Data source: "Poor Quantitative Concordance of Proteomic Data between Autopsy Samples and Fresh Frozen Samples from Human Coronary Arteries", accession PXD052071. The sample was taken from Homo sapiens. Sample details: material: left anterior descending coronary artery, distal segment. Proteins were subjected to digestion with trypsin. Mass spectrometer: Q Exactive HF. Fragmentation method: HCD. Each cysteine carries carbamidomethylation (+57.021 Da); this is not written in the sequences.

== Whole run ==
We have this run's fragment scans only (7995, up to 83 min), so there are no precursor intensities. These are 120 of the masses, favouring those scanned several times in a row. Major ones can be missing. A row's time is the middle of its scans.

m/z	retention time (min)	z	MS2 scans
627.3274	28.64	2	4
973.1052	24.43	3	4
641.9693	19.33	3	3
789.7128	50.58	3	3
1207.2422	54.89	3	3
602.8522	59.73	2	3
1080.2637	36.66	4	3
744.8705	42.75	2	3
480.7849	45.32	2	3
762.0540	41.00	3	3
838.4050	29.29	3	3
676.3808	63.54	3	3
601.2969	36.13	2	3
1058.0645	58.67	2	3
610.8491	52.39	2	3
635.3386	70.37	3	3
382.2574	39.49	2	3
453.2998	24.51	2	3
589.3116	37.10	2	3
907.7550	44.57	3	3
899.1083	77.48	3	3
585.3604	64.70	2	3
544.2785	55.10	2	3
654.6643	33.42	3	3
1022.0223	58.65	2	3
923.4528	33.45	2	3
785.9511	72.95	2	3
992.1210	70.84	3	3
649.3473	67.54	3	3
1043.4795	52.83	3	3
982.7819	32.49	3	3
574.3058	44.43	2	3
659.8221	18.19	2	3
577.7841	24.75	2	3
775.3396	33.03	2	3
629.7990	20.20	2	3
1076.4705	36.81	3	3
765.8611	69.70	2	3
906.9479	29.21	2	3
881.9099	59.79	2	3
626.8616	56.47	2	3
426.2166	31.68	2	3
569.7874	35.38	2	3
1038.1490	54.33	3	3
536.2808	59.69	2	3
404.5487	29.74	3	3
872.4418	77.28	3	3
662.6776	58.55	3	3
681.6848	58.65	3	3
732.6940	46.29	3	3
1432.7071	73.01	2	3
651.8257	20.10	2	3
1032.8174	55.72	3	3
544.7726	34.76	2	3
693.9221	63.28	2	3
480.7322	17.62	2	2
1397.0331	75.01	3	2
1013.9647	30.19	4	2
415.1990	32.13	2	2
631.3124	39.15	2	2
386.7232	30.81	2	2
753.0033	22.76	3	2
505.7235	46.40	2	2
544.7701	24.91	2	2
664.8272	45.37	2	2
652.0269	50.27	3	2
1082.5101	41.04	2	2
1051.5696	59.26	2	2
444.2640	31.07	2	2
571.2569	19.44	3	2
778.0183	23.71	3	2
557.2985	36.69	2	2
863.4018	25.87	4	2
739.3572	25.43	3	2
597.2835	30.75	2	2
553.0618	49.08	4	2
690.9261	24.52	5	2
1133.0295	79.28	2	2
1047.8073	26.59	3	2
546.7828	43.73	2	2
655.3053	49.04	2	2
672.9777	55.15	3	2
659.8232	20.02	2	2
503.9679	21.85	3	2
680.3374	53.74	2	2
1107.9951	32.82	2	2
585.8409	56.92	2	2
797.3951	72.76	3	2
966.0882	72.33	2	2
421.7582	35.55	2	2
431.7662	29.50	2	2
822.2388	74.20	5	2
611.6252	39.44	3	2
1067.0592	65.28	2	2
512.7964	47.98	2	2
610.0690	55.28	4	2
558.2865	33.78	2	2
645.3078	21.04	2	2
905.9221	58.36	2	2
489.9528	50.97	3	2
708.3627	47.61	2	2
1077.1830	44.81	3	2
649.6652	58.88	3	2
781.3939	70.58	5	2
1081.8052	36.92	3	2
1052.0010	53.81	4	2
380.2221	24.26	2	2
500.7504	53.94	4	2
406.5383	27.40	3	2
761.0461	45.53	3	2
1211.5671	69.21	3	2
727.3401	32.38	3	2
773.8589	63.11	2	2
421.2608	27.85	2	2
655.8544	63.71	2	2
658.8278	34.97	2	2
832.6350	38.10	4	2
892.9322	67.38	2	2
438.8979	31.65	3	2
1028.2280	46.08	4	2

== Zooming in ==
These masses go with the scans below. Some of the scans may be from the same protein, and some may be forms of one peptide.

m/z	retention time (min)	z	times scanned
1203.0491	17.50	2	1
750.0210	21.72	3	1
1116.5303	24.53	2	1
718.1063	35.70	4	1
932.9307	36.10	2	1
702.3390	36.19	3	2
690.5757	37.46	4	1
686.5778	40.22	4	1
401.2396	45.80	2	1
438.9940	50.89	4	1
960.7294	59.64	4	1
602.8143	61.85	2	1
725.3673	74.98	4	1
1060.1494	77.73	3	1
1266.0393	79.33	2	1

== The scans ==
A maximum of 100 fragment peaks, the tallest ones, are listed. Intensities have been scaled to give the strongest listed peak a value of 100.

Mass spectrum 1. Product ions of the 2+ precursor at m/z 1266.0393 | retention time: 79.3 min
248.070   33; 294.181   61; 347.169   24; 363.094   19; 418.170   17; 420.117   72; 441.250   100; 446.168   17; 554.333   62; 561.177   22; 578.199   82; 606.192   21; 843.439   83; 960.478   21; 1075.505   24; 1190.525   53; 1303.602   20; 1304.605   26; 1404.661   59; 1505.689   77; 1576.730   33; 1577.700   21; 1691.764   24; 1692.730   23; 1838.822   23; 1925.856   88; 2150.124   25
Top candidate: CSDGWSFDATTLDDN[+0.9840]GTMLFFK as its M+2 isotope
ID confidence: 85%
Other candidates: anything else (prob. 15%)
Assignments: 294.18 (y(2)) | 441.25 (y(3)) | 554.33 (y(4)) | 843.44 (y(7)) | 248.07 (b(2)) | 363.09 (b(3)) | 420.12 (b(4)) | 606.19 (b(5)) | 578.20 (a(5)) | 446.17 (int. SDGW)

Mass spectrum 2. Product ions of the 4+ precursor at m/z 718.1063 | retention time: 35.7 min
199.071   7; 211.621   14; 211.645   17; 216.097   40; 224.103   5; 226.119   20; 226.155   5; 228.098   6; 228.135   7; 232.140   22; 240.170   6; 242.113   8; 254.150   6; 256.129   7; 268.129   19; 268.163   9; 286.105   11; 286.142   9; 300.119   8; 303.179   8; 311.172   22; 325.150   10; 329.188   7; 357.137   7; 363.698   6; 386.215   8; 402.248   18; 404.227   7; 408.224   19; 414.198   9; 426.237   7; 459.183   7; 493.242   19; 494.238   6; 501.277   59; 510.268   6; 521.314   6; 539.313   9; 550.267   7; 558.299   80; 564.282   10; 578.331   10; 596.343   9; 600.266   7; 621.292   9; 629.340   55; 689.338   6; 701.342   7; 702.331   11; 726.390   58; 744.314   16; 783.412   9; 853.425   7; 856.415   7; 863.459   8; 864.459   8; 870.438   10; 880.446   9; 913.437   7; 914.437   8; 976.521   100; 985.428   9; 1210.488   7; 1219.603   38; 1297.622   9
Top candidate: GLTGPIGPP[+15.9949]GPAGAP[+15.9949]GDKGESGPSGPAGPTGAR
ID confidence: 30%
Other candidates: anything else (prob. 70%)
Assignments: 303.18 (y(3)) | 404.23 (y(4)) | 501.28 (y(5)) | 558.30 (y(6)) | 629.34 (y(7)) | 726.39 (y(8)) | 363.70 (y(8)^2) | 783.41 (y(9)) | 870.44 (y(10)) | 1297.62 (y(15)) | 329.19 (b(4)) | 426.24 (b(5)) | 539.31 (b(6)) | 596.34 (b(7)) | 863.46 (b(10)) | 386.22 (y(4)-H2O) | 853.43 (y(10)-NH3) | 254.15 (b(3)-H2O) | 311.17 (b(4)-H2O) | 408.22 (b(5)-H2O) | 521.31 (b(6)-H2O) | 578.33 (b(7)-H2O) | 914.44 (b(21)-H2O^2) | 226.12 (int. GPA) | 242.11 (int. GAP[+15.9949]) | 256.13 (int. TGP) | 268.13 (int. GPP[+15.9949]) | 286.11 (int. P[+15.9949]GD) | 325.15 (int. GPP[+15.9949]G) | 414.20 (int. P[+15.9949]GDK) | 493.24 (int. PP[+15.9949]GPAG) | 600.27 (int. P[+15.9949]GDKGE) | 864.46 (b(10) iso1)

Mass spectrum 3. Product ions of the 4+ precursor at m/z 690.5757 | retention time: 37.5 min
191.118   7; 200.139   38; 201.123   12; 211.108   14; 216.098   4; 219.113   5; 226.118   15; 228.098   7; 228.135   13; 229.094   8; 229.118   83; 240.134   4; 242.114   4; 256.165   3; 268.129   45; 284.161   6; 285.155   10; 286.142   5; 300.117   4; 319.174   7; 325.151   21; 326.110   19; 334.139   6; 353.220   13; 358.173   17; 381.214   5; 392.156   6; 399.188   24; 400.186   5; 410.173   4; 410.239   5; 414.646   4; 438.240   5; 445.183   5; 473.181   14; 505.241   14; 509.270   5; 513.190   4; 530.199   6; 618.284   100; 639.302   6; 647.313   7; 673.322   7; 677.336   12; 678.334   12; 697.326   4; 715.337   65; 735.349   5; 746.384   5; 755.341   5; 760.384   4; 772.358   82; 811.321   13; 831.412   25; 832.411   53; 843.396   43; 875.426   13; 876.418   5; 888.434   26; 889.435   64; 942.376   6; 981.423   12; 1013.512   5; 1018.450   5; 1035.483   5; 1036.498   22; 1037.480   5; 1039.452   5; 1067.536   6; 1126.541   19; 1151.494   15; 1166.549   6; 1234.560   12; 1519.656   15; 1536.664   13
Top candidate: QGPSGASGERGPP[+15.9949]GPMGPP[+15.9949]GLAGPP[+15.9949]GESGR
ID confidence: 35%
Other candidates: anything else (prob. 65%)
Assignments: 319.17 (y(3)) | 505.24 (y(5)) | 618.28 (y(6)) | 715.34 (y(7)) | 358.17 (y(7)^2) | 772.36 (y(8)) | 843.40 (y(9)) | 1013.51 (y(11)) | 1126.54 (y(12)) | 888.43 (y(19)^2) | 1536.66 (b(17)) | 216.10 (y(4)-NH3^2) | 697.33 (y(7)-H2O) | 755.34 (y(8)-NH3) | 410.17 (b(5)-NH3) | 1234.56 (b(14)-NH3) | 1519.66 (b(17)-NH3) | 226.12 (int. AGP) | 242.11 (int. GPS) | 268.13 (int. GPP[+15.9949]) | 284.16 (int. P[+15.9949]GL) | 300.12 (int. P[+15.9949]GE) | 325.15 (int. GPP[+15.9949]G) | 381.21 (int. PP[+15.9949]GL) | 509.27 (int. PP[+15.9949]GLAG)

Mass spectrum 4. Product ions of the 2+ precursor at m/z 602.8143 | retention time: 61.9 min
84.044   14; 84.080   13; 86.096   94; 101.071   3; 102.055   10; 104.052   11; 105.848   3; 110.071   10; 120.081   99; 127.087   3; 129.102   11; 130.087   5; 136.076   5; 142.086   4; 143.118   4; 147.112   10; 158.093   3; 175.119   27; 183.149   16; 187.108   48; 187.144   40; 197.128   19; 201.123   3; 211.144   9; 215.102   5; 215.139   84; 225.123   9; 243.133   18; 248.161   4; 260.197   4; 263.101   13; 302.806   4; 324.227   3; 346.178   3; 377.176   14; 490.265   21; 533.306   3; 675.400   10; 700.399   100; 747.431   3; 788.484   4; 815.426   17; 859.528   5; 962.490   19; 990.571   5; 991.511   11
Top candidate: ELFDPIISDR
ID confidence: 99%
Other candidates: none found
Assignments: 175.12 (y(1)) | 377.18 (y(3)) | 490.27 (y(4)) | 700.40 (y(6)) | 815.43 (y(7)) | 962.49 (y(8)) | 243.13 (b(2)) | 158.09 (y(1)-NH3) | 225.12 (b(2)-H2O) | 102.06 (a(1)) | 215.14 (a(2)) | 183.15 (int. PI-CO) | 201.12 (int. IS) | 211.14 (int. PI) | 263.10 (int. FD) | 324.23 (int. PII) | 84.04 (imm E-H2O) | 86.10 (imm L/I) | 120.08 (imm F)

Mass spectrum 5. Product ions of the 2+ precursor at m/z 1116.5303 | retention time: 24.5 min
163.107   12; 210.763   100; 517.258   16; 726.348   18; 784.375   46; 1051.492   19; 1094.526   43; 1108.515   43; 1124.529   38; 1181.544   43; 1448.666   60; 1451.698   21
Top candidate: GETGPAGRP[+15.9949]GEVGPP[+15.9949]GPP[+15.9949]GP[+15.9949]AGEK
ID confidence: 35%
Other candidates: anything else (prob. 65%)
Assignments: 517.26 (y(5)) | 784.38 (y(8)) | 1051.49 (y(11)) | 1108.52 (y(12)) | 726.35 (b(8)) | 1124.53 (b(12)) | 1181.54 (b(13)) | 1448.67 (b(16))

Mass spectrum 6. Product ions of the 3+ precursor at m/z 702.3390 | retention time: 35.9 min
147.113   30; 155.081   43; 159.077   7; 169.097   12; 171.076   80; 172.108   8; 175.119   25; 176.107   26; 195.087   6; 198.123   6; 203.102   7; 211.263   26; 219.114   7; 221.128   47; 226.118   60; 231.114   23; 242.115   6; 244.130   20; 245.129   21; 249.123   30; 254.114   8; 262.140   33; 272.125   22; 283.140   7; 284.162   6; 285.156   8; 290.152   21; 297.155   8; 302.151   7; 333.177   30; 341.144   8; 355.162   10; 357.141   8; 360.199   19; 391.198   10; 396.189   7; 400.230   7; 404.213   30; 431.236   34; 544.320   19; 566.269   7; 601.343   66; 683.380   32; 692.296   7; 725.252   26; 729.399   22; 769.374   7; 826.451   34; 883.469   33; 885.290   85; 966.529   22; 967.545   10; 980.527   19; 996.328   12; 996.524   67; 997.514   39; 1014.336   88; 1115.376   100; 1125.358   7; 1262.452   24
Top candidate: GSPGADGPAGAP[+15.9949]GTP[+15.9949]GPQGIAGQR
ID confidence: 30%
Other candidates: GSP[+15.9949]GADGPAGAPGTP[+15.9949]GPQGIAGQR (prob. 5%); anything else (prob. 65%)
The fragments leave the site open.
Assignments for the leading candidate: 175.12 (y(1)) | 360.20 (y(3)) | 431.24 (y(4)) | 544.32 (y(5)) | 601.34 (y(6)) | 729.40 (y(7)) | 826.45 (y(8)) | 883.47 (y(9)) | 996.52 (y(10)) | 242.12 (b(3)) | 692.30 (b(9)-H2O) | 226.12 (int. PGA) | 254.11 (int. P[+15.9949]GT-H2O) | 272.13 (int. P[+15.9949]GT) | 283.14 (int. GPQ) | 297.16 (int. PAGA) | 341.14 (int. PGAD) | 396.19 (int. P[+15.9949]GPQ)

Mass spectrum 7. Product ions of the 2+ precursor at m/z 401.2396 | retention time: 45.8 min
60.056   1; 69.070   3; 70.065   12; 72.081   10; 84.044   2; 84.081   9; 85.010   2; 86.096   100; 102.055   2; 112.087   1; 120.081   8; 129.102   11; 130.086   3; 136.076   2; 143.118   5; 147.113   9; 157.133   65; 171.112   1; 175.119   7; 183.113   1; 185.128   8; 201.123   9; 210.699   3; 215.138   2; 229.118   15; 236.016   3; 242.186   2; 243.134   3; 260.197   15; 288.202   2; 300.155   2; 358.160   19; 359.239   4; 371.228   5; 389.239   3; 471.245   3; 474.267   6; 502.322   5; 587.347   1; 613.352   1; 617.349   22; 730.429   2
Top candidate: AIDLEIK
ID confidence: 99%
Other candidates: none found
Assignments: 147.11 (y(1)) | 260.20 (y(2)) | 389.24 (y(3)) | 502.32 (y(4)) | 617.35 (y(5)) | 730.43 (y(6)) | 185.13 (b(2)) | 300.16 (b(3)) | 129.10 (y(1)-H2O) | 130.09 (y(1)-NH3) | 242.19 (y(2)-H2O) | 371.23 (y(3)-H2O) | 157.13 (a(2)) | 201.12 (int. ID-CO) | 215.14 (int. LE-CO) | 229.12 (int. ID) | 243.13 (int. LE) | 358.16 (int. DLE) | 471.25 (int. IDLE) | 84.04 (imm E-H2O) | 84.08 (imm K-NH3) | 86.10 (imm L/I) | 102.06 (imm E)

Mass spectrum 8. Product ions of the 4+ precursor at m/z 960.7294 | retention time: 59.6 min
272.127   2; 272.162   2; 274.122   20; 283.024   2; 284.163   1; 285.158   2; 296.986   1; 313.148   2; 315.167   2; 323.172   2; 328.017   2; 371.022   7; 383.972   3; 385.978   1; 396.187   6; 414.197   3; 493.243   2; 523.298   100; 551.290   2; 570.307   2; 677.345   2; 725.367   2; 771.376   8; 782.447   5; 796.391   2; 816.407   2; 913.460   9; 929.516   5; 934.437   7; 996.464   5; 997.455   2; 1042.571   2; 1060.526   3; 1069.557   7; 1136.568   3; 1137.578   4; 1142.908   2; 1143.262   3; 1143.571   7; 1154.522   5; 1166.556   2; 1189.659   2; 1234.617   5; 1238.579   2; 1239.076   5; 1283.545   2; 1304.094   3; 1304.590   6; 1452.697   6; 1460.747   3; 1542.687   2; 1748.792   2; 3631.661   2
Top candidate: ASPGTPGTPELRPTFSPAFSRPSAFSSLAEASDPGPPR
ID confidence: 60%
Other candidates: anything else (prob. 40%)
Assignments: 523.30 (y(5)) | 725.37 (y(7)) | 796.39 (y(8)) | 996.46 (y(10)) | 1142.91 (y(33)^3) | 313.15 (b(4)) | 414.20 (b(5)) | 396.19 (b(5)-H2O) | 493.24 (b(6)-H2O)

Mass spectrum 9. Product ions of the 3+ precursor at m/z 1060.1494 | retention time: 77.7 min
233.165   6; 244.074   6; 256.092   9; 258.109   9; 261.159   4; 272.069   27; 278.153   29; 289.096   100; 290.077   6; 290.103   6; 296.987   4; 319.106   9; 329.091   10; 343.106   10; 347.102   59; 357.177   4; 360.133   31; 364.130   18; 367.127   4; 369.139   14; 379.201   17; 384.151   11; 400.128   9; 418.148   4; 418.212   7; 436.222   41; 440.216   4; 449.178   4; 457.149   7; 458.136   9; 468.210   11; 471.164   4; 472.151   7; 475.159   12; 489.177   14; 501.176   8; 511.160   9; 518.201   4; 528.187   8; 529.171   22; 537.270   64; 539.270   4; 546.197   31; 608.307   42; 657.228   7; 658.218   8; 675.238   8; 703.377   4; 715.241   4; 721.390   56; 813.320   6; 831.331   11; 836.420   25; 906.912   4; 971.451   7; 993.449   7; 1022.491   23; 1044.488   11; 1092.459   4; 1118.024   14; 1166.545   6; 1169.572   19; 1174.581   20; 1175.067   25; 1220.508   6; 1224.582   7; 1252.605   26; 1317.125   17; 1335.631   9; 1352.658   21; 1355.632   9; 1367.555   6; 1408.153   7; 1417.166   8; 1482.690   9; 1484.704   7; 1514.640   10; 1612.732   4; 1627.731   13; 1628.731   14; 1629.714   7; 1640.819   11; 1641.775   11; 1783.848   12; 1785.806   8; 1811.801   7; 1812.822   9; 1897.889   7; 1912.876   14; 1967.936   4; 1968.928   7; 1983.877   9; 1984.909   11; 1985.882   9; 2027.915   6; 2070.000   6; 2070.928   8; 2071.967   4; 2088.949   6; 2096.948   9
Top candidate: GECQAEGVLFFQGDREWFWDLATGTMK
ID confidence: 99%
Other candidates: none found
Assignments: 278.15 (y(2)) | 379.20 (y(3)) | 436.22 (y(4)) | 537.27 (y(5)) | 608.31 (y(6)) | 721.39 (y(7)) | 836.42 (y(8)) | 1022.49 (y(9)) | 1169.57 (y(10)) | 1355.63 (y(11)) | 1484.70 (y(12)) | 1812.82 (y(15)) | 906.91 (y(15)^2) | 1044.49 (y(17)^2) | 1118.02 (y(18)^2) | 1252.61 (y(21)^2) | 1317.13 (y(22)^2) | 1352.66 (y(23)^2) | 347.10 (b(3)) | 475.16 (b(4)) | 546.20 (b(5)) | 675.24 (b(6)) | 831.33 (b(8)) | 418.21 (y(4)-H2O) | 703.38 (y(7)-H2O) | 2070.93 (y(17)-NH3) | 1408.15 (y(24)-NH3^2) | 329.09 (b(3)-H2O) | 457.15 (b(4)-H2O) | 458.14 (b(4)-NH3) | 528.19 (b(5)-H2O) | 529.17 (b(5)-NH3) | 657.23 (b(6)-H2O) | 658.22 (b(6)-NH3) | 715.24 (b(7)-NH3) | 813.32 (b(8)-H2O) | 1220.51 (b(20)-H2O^2) | 319.11 (a(3)) | 518.20 (a(5)) | 233.17 (int. LF-CO) | 258.11 (int. AEG) | 261.16 (int. LF) | 289.10 (int. CQ) | 357.18 (int. AEGV) | 360.13 (int. CQA) | 449.18 (int. FWD) | 489.18 (int. ECQA)

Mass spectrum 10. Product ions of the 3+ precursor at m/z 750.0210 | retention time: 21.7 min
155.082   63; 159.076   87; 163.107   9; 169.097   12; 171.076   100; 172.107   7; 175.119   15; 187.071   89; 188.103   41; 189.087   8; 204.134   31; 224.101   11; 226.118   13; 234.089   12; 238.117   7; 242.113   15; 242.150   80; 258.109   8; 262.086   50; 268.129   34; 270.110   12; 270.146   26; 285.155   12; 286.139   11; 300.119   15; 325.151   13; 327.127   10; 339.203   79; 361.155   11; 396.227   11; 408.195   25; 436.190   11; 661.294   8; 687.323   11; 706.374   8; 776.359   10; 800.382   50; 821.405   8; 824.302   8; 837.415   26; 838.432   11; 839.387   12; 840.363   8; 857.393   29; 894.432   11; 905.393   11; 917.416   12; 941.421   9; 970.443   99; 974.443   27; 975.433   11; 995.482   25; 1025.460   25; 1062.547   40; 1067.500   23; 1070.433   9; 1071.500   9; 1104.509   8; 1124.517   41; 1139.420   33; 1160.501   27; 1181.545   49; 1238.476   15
Top candidate: GETGPAGRP[+15.9949]GEVGPP[+15.9949]GP[+15.9949]P[+15.9949]GP[+15.9949]AGEK
ID confidence: 35%
Other candidates: anything else (prob. 65%)
Assignments: 687.32 (y(7)) | 800.38 (y(8)) | 857.39 (y(9)) | 970.44 (y(10)) | 1067.50 (y(11)) | 187.07 (b(2)) | 839.39 (b(9)) | 1025.46 (b(11)) | 1124.52 (b(12)) | 1181.55 (b(13)) | 840.36 (y(9)-NH3) | 270.11 (b(3)-H2O) | 327.13 (b(4)-H2O) | 821.41 (b(9)-H2O) | 159.08 (a(2)) | 226.12 (int. GPA) | 242.11 (int. GP[+15.9949]A) | 268.13 (int. GPP[+15.9949]) | 286.14 (int. GEV) | 300.12 (int. P[+15.9949]GE) | 325.15 (int. GPP[+15.9949]G)

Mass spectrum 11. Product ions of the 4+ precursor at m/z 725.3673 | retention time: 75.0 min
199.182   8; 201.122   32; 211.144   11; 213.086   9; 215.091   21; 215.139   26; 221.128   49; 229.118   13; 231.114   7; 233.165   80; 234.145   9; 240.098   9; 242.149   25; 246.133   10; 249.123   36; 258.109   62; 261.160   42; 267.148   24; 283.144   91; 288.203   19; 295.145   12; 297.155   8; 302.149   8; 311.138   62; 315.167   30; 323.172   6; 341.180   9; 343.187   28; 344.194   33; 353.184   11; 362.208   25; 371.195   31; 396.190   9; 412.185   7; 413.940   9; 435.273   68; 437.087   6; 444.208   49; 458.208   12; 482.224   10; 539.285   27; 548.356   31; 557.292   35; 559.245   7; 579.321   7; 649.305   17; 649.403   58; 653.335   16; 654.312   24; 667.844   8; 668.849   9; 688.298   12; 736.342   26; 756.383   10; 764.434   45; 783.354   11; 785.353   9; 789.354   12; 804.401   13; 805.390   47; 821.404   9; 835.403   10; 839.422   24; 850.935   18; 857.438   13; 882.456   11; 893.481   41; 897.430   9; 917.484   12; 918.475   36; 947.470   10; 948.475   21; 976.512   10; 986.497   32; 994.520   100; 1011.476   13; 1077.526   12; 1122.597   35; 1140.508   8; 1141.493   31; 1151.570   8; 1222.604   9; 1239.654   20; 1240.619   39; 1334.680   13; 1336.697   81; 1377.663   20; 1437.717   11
Top candidate: SVQEIQATFFYFTPN[+0.9840]KTEDTIFLR as its M+2 isotope
ID confidence: 90%
Other candidates: none found
Assignments: 288.20 (y(2)) | 435.27 (y(3)) | 548.36 (y(4)) | 649.40 (y(5)) | 764.43 (y(6)) | 893.48 (y(7)) | 994.52 (y(8)) | 1334.68 (y(11)) | 667.84 (y(11)^2) | 315.17 (b(3)) | 444.21 (b(4)) | 557.29 (b(5)) | 756.38 (b(7)) | 857.44 (b(8)) | 1151.57 (b(10)) | 976.51 (y(8)-H2O) | 297.16 (b(3)-H2O) | 539.29 (b(5)-H2O) | 839.42 (b(8)-H2O) | 986.50 (b(9)-H2O) | 1222.60 (b(21)-H2O^2) | 341.18 (int. PN[+0.9840]K) | 344.19 (int. TIF-H2O) | 353.18 (int. QEI-H2O) | 362.21 (int. TIF) | 371.20 (int. QEI) | 396.19 (int. TFF) | 412.19 (int. YFT) | 458.21 (int. FFY)

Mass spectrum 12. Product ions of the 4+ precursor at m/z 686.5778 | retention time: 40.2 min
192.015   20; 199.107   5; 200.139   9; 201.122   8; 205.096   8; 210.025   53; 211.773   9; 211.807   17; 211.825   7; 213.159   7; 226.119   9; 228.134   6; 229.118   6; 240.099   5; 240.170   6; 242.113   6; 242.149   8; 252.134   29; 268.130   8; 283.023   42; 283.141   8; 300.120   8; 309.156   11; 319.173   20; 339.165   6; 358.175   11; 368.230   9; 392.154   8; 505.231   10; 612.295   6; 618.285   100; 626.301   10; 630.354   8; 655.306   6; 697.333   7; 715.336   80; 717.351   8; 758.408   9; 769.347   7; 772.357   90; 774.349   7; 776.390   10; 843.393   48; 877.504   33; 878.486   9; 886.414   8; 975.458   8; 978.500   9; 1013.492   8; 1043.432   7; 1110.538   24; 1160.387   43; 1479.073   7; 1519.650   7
Top candidate: QGPSGASGERGPP[+15.9949]GPMGPPGLAGPP[+15.9949]GESGR
ID confidence: 25%
Other candidates: anything else (prob. 75%)
Assignments: 319.17 (y(3)) | 505.23 (y(5)) | 618.29 (y(6)) | 715.34 (y(7)) | 358.18 (y(7)^2) | 772.36 (y(8)) | 843.39 (y(9)) | 1013.49 (y(11)) | 1110.54 (y(12)) | 283.14 (b(3)) | 626.30 (b(14)^2) | 697.33 (y(7)-H2O) | 1519.65 (b(17)-NH3) | 226.12 (int. AGP) | 242.11 (int. GPS) | 242.15 (int. GLA) | 252.13 (int. GPP) | 268.13 (int. GPP[+15.9949]) | 300.12 (int. P[+15.9949]GE) | 309.16 (int. GPPG) | 339.17 (int. AGPP[+15.9949])

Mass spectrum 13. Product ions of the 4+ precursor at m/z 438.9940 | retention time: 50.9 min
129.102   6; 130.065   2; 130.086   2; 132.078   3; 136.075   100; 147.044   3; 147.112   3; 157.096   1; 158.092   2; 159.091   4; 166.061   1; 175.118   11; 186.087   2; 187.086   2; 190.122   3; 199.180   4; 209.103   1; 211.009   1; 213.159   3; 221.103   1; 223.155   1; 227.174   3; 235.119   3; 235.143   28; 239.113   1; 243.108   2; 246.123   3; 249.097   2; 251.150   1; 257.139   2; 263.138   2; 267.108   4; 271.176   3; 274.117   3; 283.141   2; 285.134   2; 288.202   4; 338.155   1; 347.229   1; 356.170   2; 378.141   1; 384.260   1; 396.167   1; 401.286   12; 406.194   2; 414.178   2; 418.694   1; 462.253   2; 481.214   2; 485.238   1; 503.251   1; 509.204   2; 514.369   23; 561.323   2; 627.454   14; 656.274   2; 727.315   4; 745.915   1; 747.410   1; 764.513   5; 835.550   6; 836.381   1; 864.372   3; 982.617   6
Top candidate: YVGGQEHFAHLLILR
ID confidence: 99%
Other candidates: none found
Assignments: 175.12 (y(1)) | 288.20 (y(2)) | 401.29 (y(3)) | 514.37 (y(4)) | 627.45 (y(5)) | 764.51 (y(6)) | 835.55 (y(7)) | 982.62 (y(8)) | 745.92 (y(13)^2) | 263.14 (b(2)) | 158.09 (y(1)-NH3) | 271.18 (y(2)-NH3) | 384.26 (y(3)-NH3) | 235.14 (a(2)) | 129.10 (int. VG-CO) | 157.10 (int. VG) | 186.09 (int. GQ) | 199.18 (int. LL-CO) | 209.10 (int. AH) | 223.16 (int. HL-CO) | 227.17 (int. LL) | 239.11 (int. EH-CO) | 243.11 (int. GGQ) | 249.10 (int. EH-H2O) | 251.15 (int. HL) | 257.14 (int. HF-CO) | 267.11 (int. EH) | 285.13 (int. HF) | 356.17 (int. HFA) | 396.17 (int. EHF-H2O) | 414.18 (int. EHF) | 136.08 (imm Y)

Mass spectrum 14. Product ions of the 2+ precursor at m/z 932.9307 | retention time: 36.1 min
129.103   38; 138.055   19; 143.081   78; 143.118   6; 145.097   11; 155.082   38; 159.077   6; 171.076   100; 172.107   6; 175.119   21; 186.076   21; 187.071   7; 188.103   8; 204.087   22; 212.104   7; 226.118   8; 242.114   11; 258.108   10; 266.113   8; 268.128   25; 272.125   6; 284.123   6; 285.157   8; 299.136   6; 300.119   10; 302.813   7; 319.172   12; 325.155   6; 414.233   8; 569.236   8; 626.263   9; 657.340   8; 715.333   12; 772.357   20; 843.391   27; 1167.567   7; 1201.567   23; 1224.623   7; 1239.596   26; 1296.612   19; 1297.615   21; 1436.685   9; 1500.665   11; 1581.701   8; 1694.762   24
Top candidate: GP[+15.9949]P[+15.9949]GPMGP[+15.9949]P[+15.9949]GLAGPP[+15.9949]GESGR
ID confidence: 30%
Other candidates: GPP[+15.9949]GPM[+15.9949]GP[+15.9949]P[+15.9949]GLAGPP[+15.9949]GESGR (prob. 20%); GPP[+15.9949]GP[+15.9949]MGP[+15.9949]P[+15.9949]GLAGPP[+15.9949]GESGR (prob. 10%); GP[+15.9949]PGPM[+15.9949]GP[+15.9949]P[+15.9949]GLAGPP[+15.9949]GESGR (prob. 5%); anything else (prob. 35%)
The fragments leave the site open.
Assignments for the leading candidate: 175.12 (y(1)) | 319.17 (y(3)) | 715.33 (y(7)) | 772.36 (y(8)) | 843.39 (y(9)) | 1239.60 (y(13)) | 1296.61 (y(14)) | 1694.76 (y(18)) | 171.08 (b(2)) | 284.12 (b(3)) | 569.24 (b(6)) | 626.26 (b(7)) | 266.11 (b(3)-H2O) | 143.08 (a(2)) | 155.08 (int. GP) | 159.08 (int. GE-CO) | 187.07 (int. GE) | 226.12 (int. AGP) | 268.13 (int. P[+15.9949]GP) | 300.12 (int. P[+15.9949]GE) | 1297.62 (y(14) iso1)

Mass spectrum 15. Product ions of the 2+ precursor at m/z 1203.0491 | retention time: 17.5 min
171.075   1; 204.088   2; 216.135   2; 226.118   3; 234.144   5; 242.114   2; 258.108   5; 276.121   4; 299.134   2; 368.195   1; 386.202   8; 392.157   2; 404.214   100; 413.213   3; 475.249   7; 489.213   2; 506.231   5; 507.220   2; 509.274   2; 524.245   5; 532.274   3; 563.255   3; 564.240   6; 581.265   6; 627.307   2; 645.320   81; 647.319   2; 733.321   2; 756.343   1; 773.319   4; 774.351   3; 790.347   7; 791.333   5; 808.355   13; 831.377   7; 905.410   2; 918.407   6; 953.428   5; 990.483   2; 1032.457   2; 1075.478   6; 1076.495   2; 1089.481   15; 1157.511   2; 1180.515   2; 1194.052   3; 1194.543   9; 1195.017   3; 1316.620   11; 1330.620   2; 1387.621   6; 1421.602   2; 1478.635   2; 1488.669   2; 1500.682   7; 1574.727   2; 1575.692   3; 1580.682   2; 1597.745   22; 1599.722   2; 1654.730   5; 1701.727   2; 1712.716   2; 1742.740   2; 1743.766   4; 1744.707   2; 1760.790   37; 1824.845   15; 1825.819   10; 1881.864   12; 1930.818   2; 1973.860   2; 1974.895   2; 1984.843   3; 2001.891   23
Top candidate: GPSGPQGP[+15.9949]GGPP[+15.9949]GP[+15.9949]KGNSGEP[+15.9949]GAP[+15.9949]GSK
ID confidence: 75%
Other candidates: anything else (prob. 25%)
Assignments: 234.14 (y(2)) | 404.21 (y(4)) | 475.25 (y(5)) | 532.27 (y(6)) | 645.32 (y(7)) | 774.35 (y(8)) | 831.38 (y(9)) | 918.41 (y(10)) | 1032.46 (y(11)) | 1089.48 (y(12)) | 1330.62 (y(14)) | 1387.62 (y(15)) | 1500.68 (y(16)) | 1597.75 (y(17)) | 1824.85 (y(20)) | 1881.86 (y(21)) | 242.11 (b(3)) | 299.13 (b(4)) | 524.25 (b(6)) | 581.27 (b(7)) | 808.36 (b(10)) | 905.41 (b(11)) | 1075.48 (b(13)) | 1316.62 (b(15)) | 1574.73 (b(18)) | 1760.79 (b(20)) | 1930.82 (b(22)) | 2001.89 (b(23)) | 216.14 (y(2)-H2O) | 386.20 (y(4)-H2O) | 627.31 (y(7)-H2O) | 756.34 (y(8)-H2O) | 506.23 (b(6)-H2O) | 507.22 (b(6)-NH3) | 563.26 (b(7)-H2O) | 564.24 (b(7)-NH3) | 733.32 (b(9)-H2O) | 790.35 (b(10)-H2O) | 791.33 (b(10)-NH3) | 1743.77 (b(20)-NH3) | 1984.84 (b(23)-NH3) | 1194.05 (p-H2O^2) | 1194.54 (p-NH3^2) | 171.08 (int. GP[+15.9949]) | 226.12 (int. PQ) | 258.11 (int. P[+15.9949]GS) | 413.21 (int. P[+15.9949]KGN) | 509.27 (int. PP[+15.9949]GP[+15.9949]K)

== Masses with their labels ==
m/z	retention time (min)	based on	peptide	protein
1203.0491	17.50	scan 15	GPSGPQGP[+15.9949]GGPP[+15.9949]GP[+15.9949]KGNSGEP[+15.9949]GAP[+15.9949]GSK (uncertain)	COL1A1, if the peptide is right
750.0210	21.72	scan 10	GETGPAGRP[+15.9949]GEVGPP[+15.9949]GP[+15.9949]P[+15.9949]GP[+15.9949]AGEK (only a guess)	COL1A1, if the peptide is right
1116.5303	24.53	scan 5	GETGPAGRP[+15.9949]GEVGPP[+15.9949]GPP[+15.9949]GP[+15.9949]AGEK (only a guess)	COL1A1, if the peptide is right
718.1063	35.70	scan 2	GLTGPIGPP[+15.9949]GPAGAP[+15.9949]GDKGESGPSGPAGPTGAR (only a guess)	COL1A1, if the peptide is right
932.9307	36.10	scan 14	GP[+15.9949]P[+15.9949]GPMGP[+15.9949]P[+15.9949]GLAGPP[+15.9949]GESGR (only a guess)	COL1A1, if the peptide is right
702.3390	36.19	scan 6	GSPGADGPAGAP[+15.9949]GTP[+15.9949]GPQGIAGQR (only a guess)	COL1A1, if the peptide is right
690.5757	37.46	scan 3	QGPSGASGERGPP[+15.9949]GPMGPP[+15.9949]GLAGPP[+15.9949]GESGR (only a guess)	COL1A1, if the peptide is right
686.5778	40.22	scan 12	QGPSGASGERGPP[+15.9949]GPMGPPGLAGPP[+15.9949]GESGR (only a guess)	COL1A1, if the peptide is right
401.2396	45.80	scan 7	AIDLEIK	NEXN
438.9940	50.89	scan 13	YVGGQEHFAHLLILR	ORM1
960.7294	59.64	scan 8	ASPGTPGTPELRPTFSPAFSRPSAFSSLAEASDPGPPR (uncertain)	LDB3, if the peptide is right
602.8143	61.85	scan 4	ELFDPIISDR	CKM
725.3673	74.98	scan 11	SVQEIQATFFYFTPN[+0.9840]KTEDTIFLR as its M+2 isotope	ORM1 (or a close relative)
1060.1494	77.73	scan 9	GECQAEGVLFFQGDREWFWDLATGTMK	HPX
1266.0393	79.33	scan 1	CSDGWSFDATTLDDN[+0.9840]GTMLFFK as its M+2 isotope	HPX

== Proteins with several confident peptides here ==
- Scans 1 and 9: 2 peptides of Hemopexin (HPX, P02790). These scans cover residues 50-71 and 152-178 of its 462 residues.
- Scans 11 and 13: 2 peptides of Alpha-1-acid glycoprotein 1 (ORM1, P02763). These scans cover residues 58-81 and 109-123 of its 201 residues. 1 of the peptides could also come from a close relative.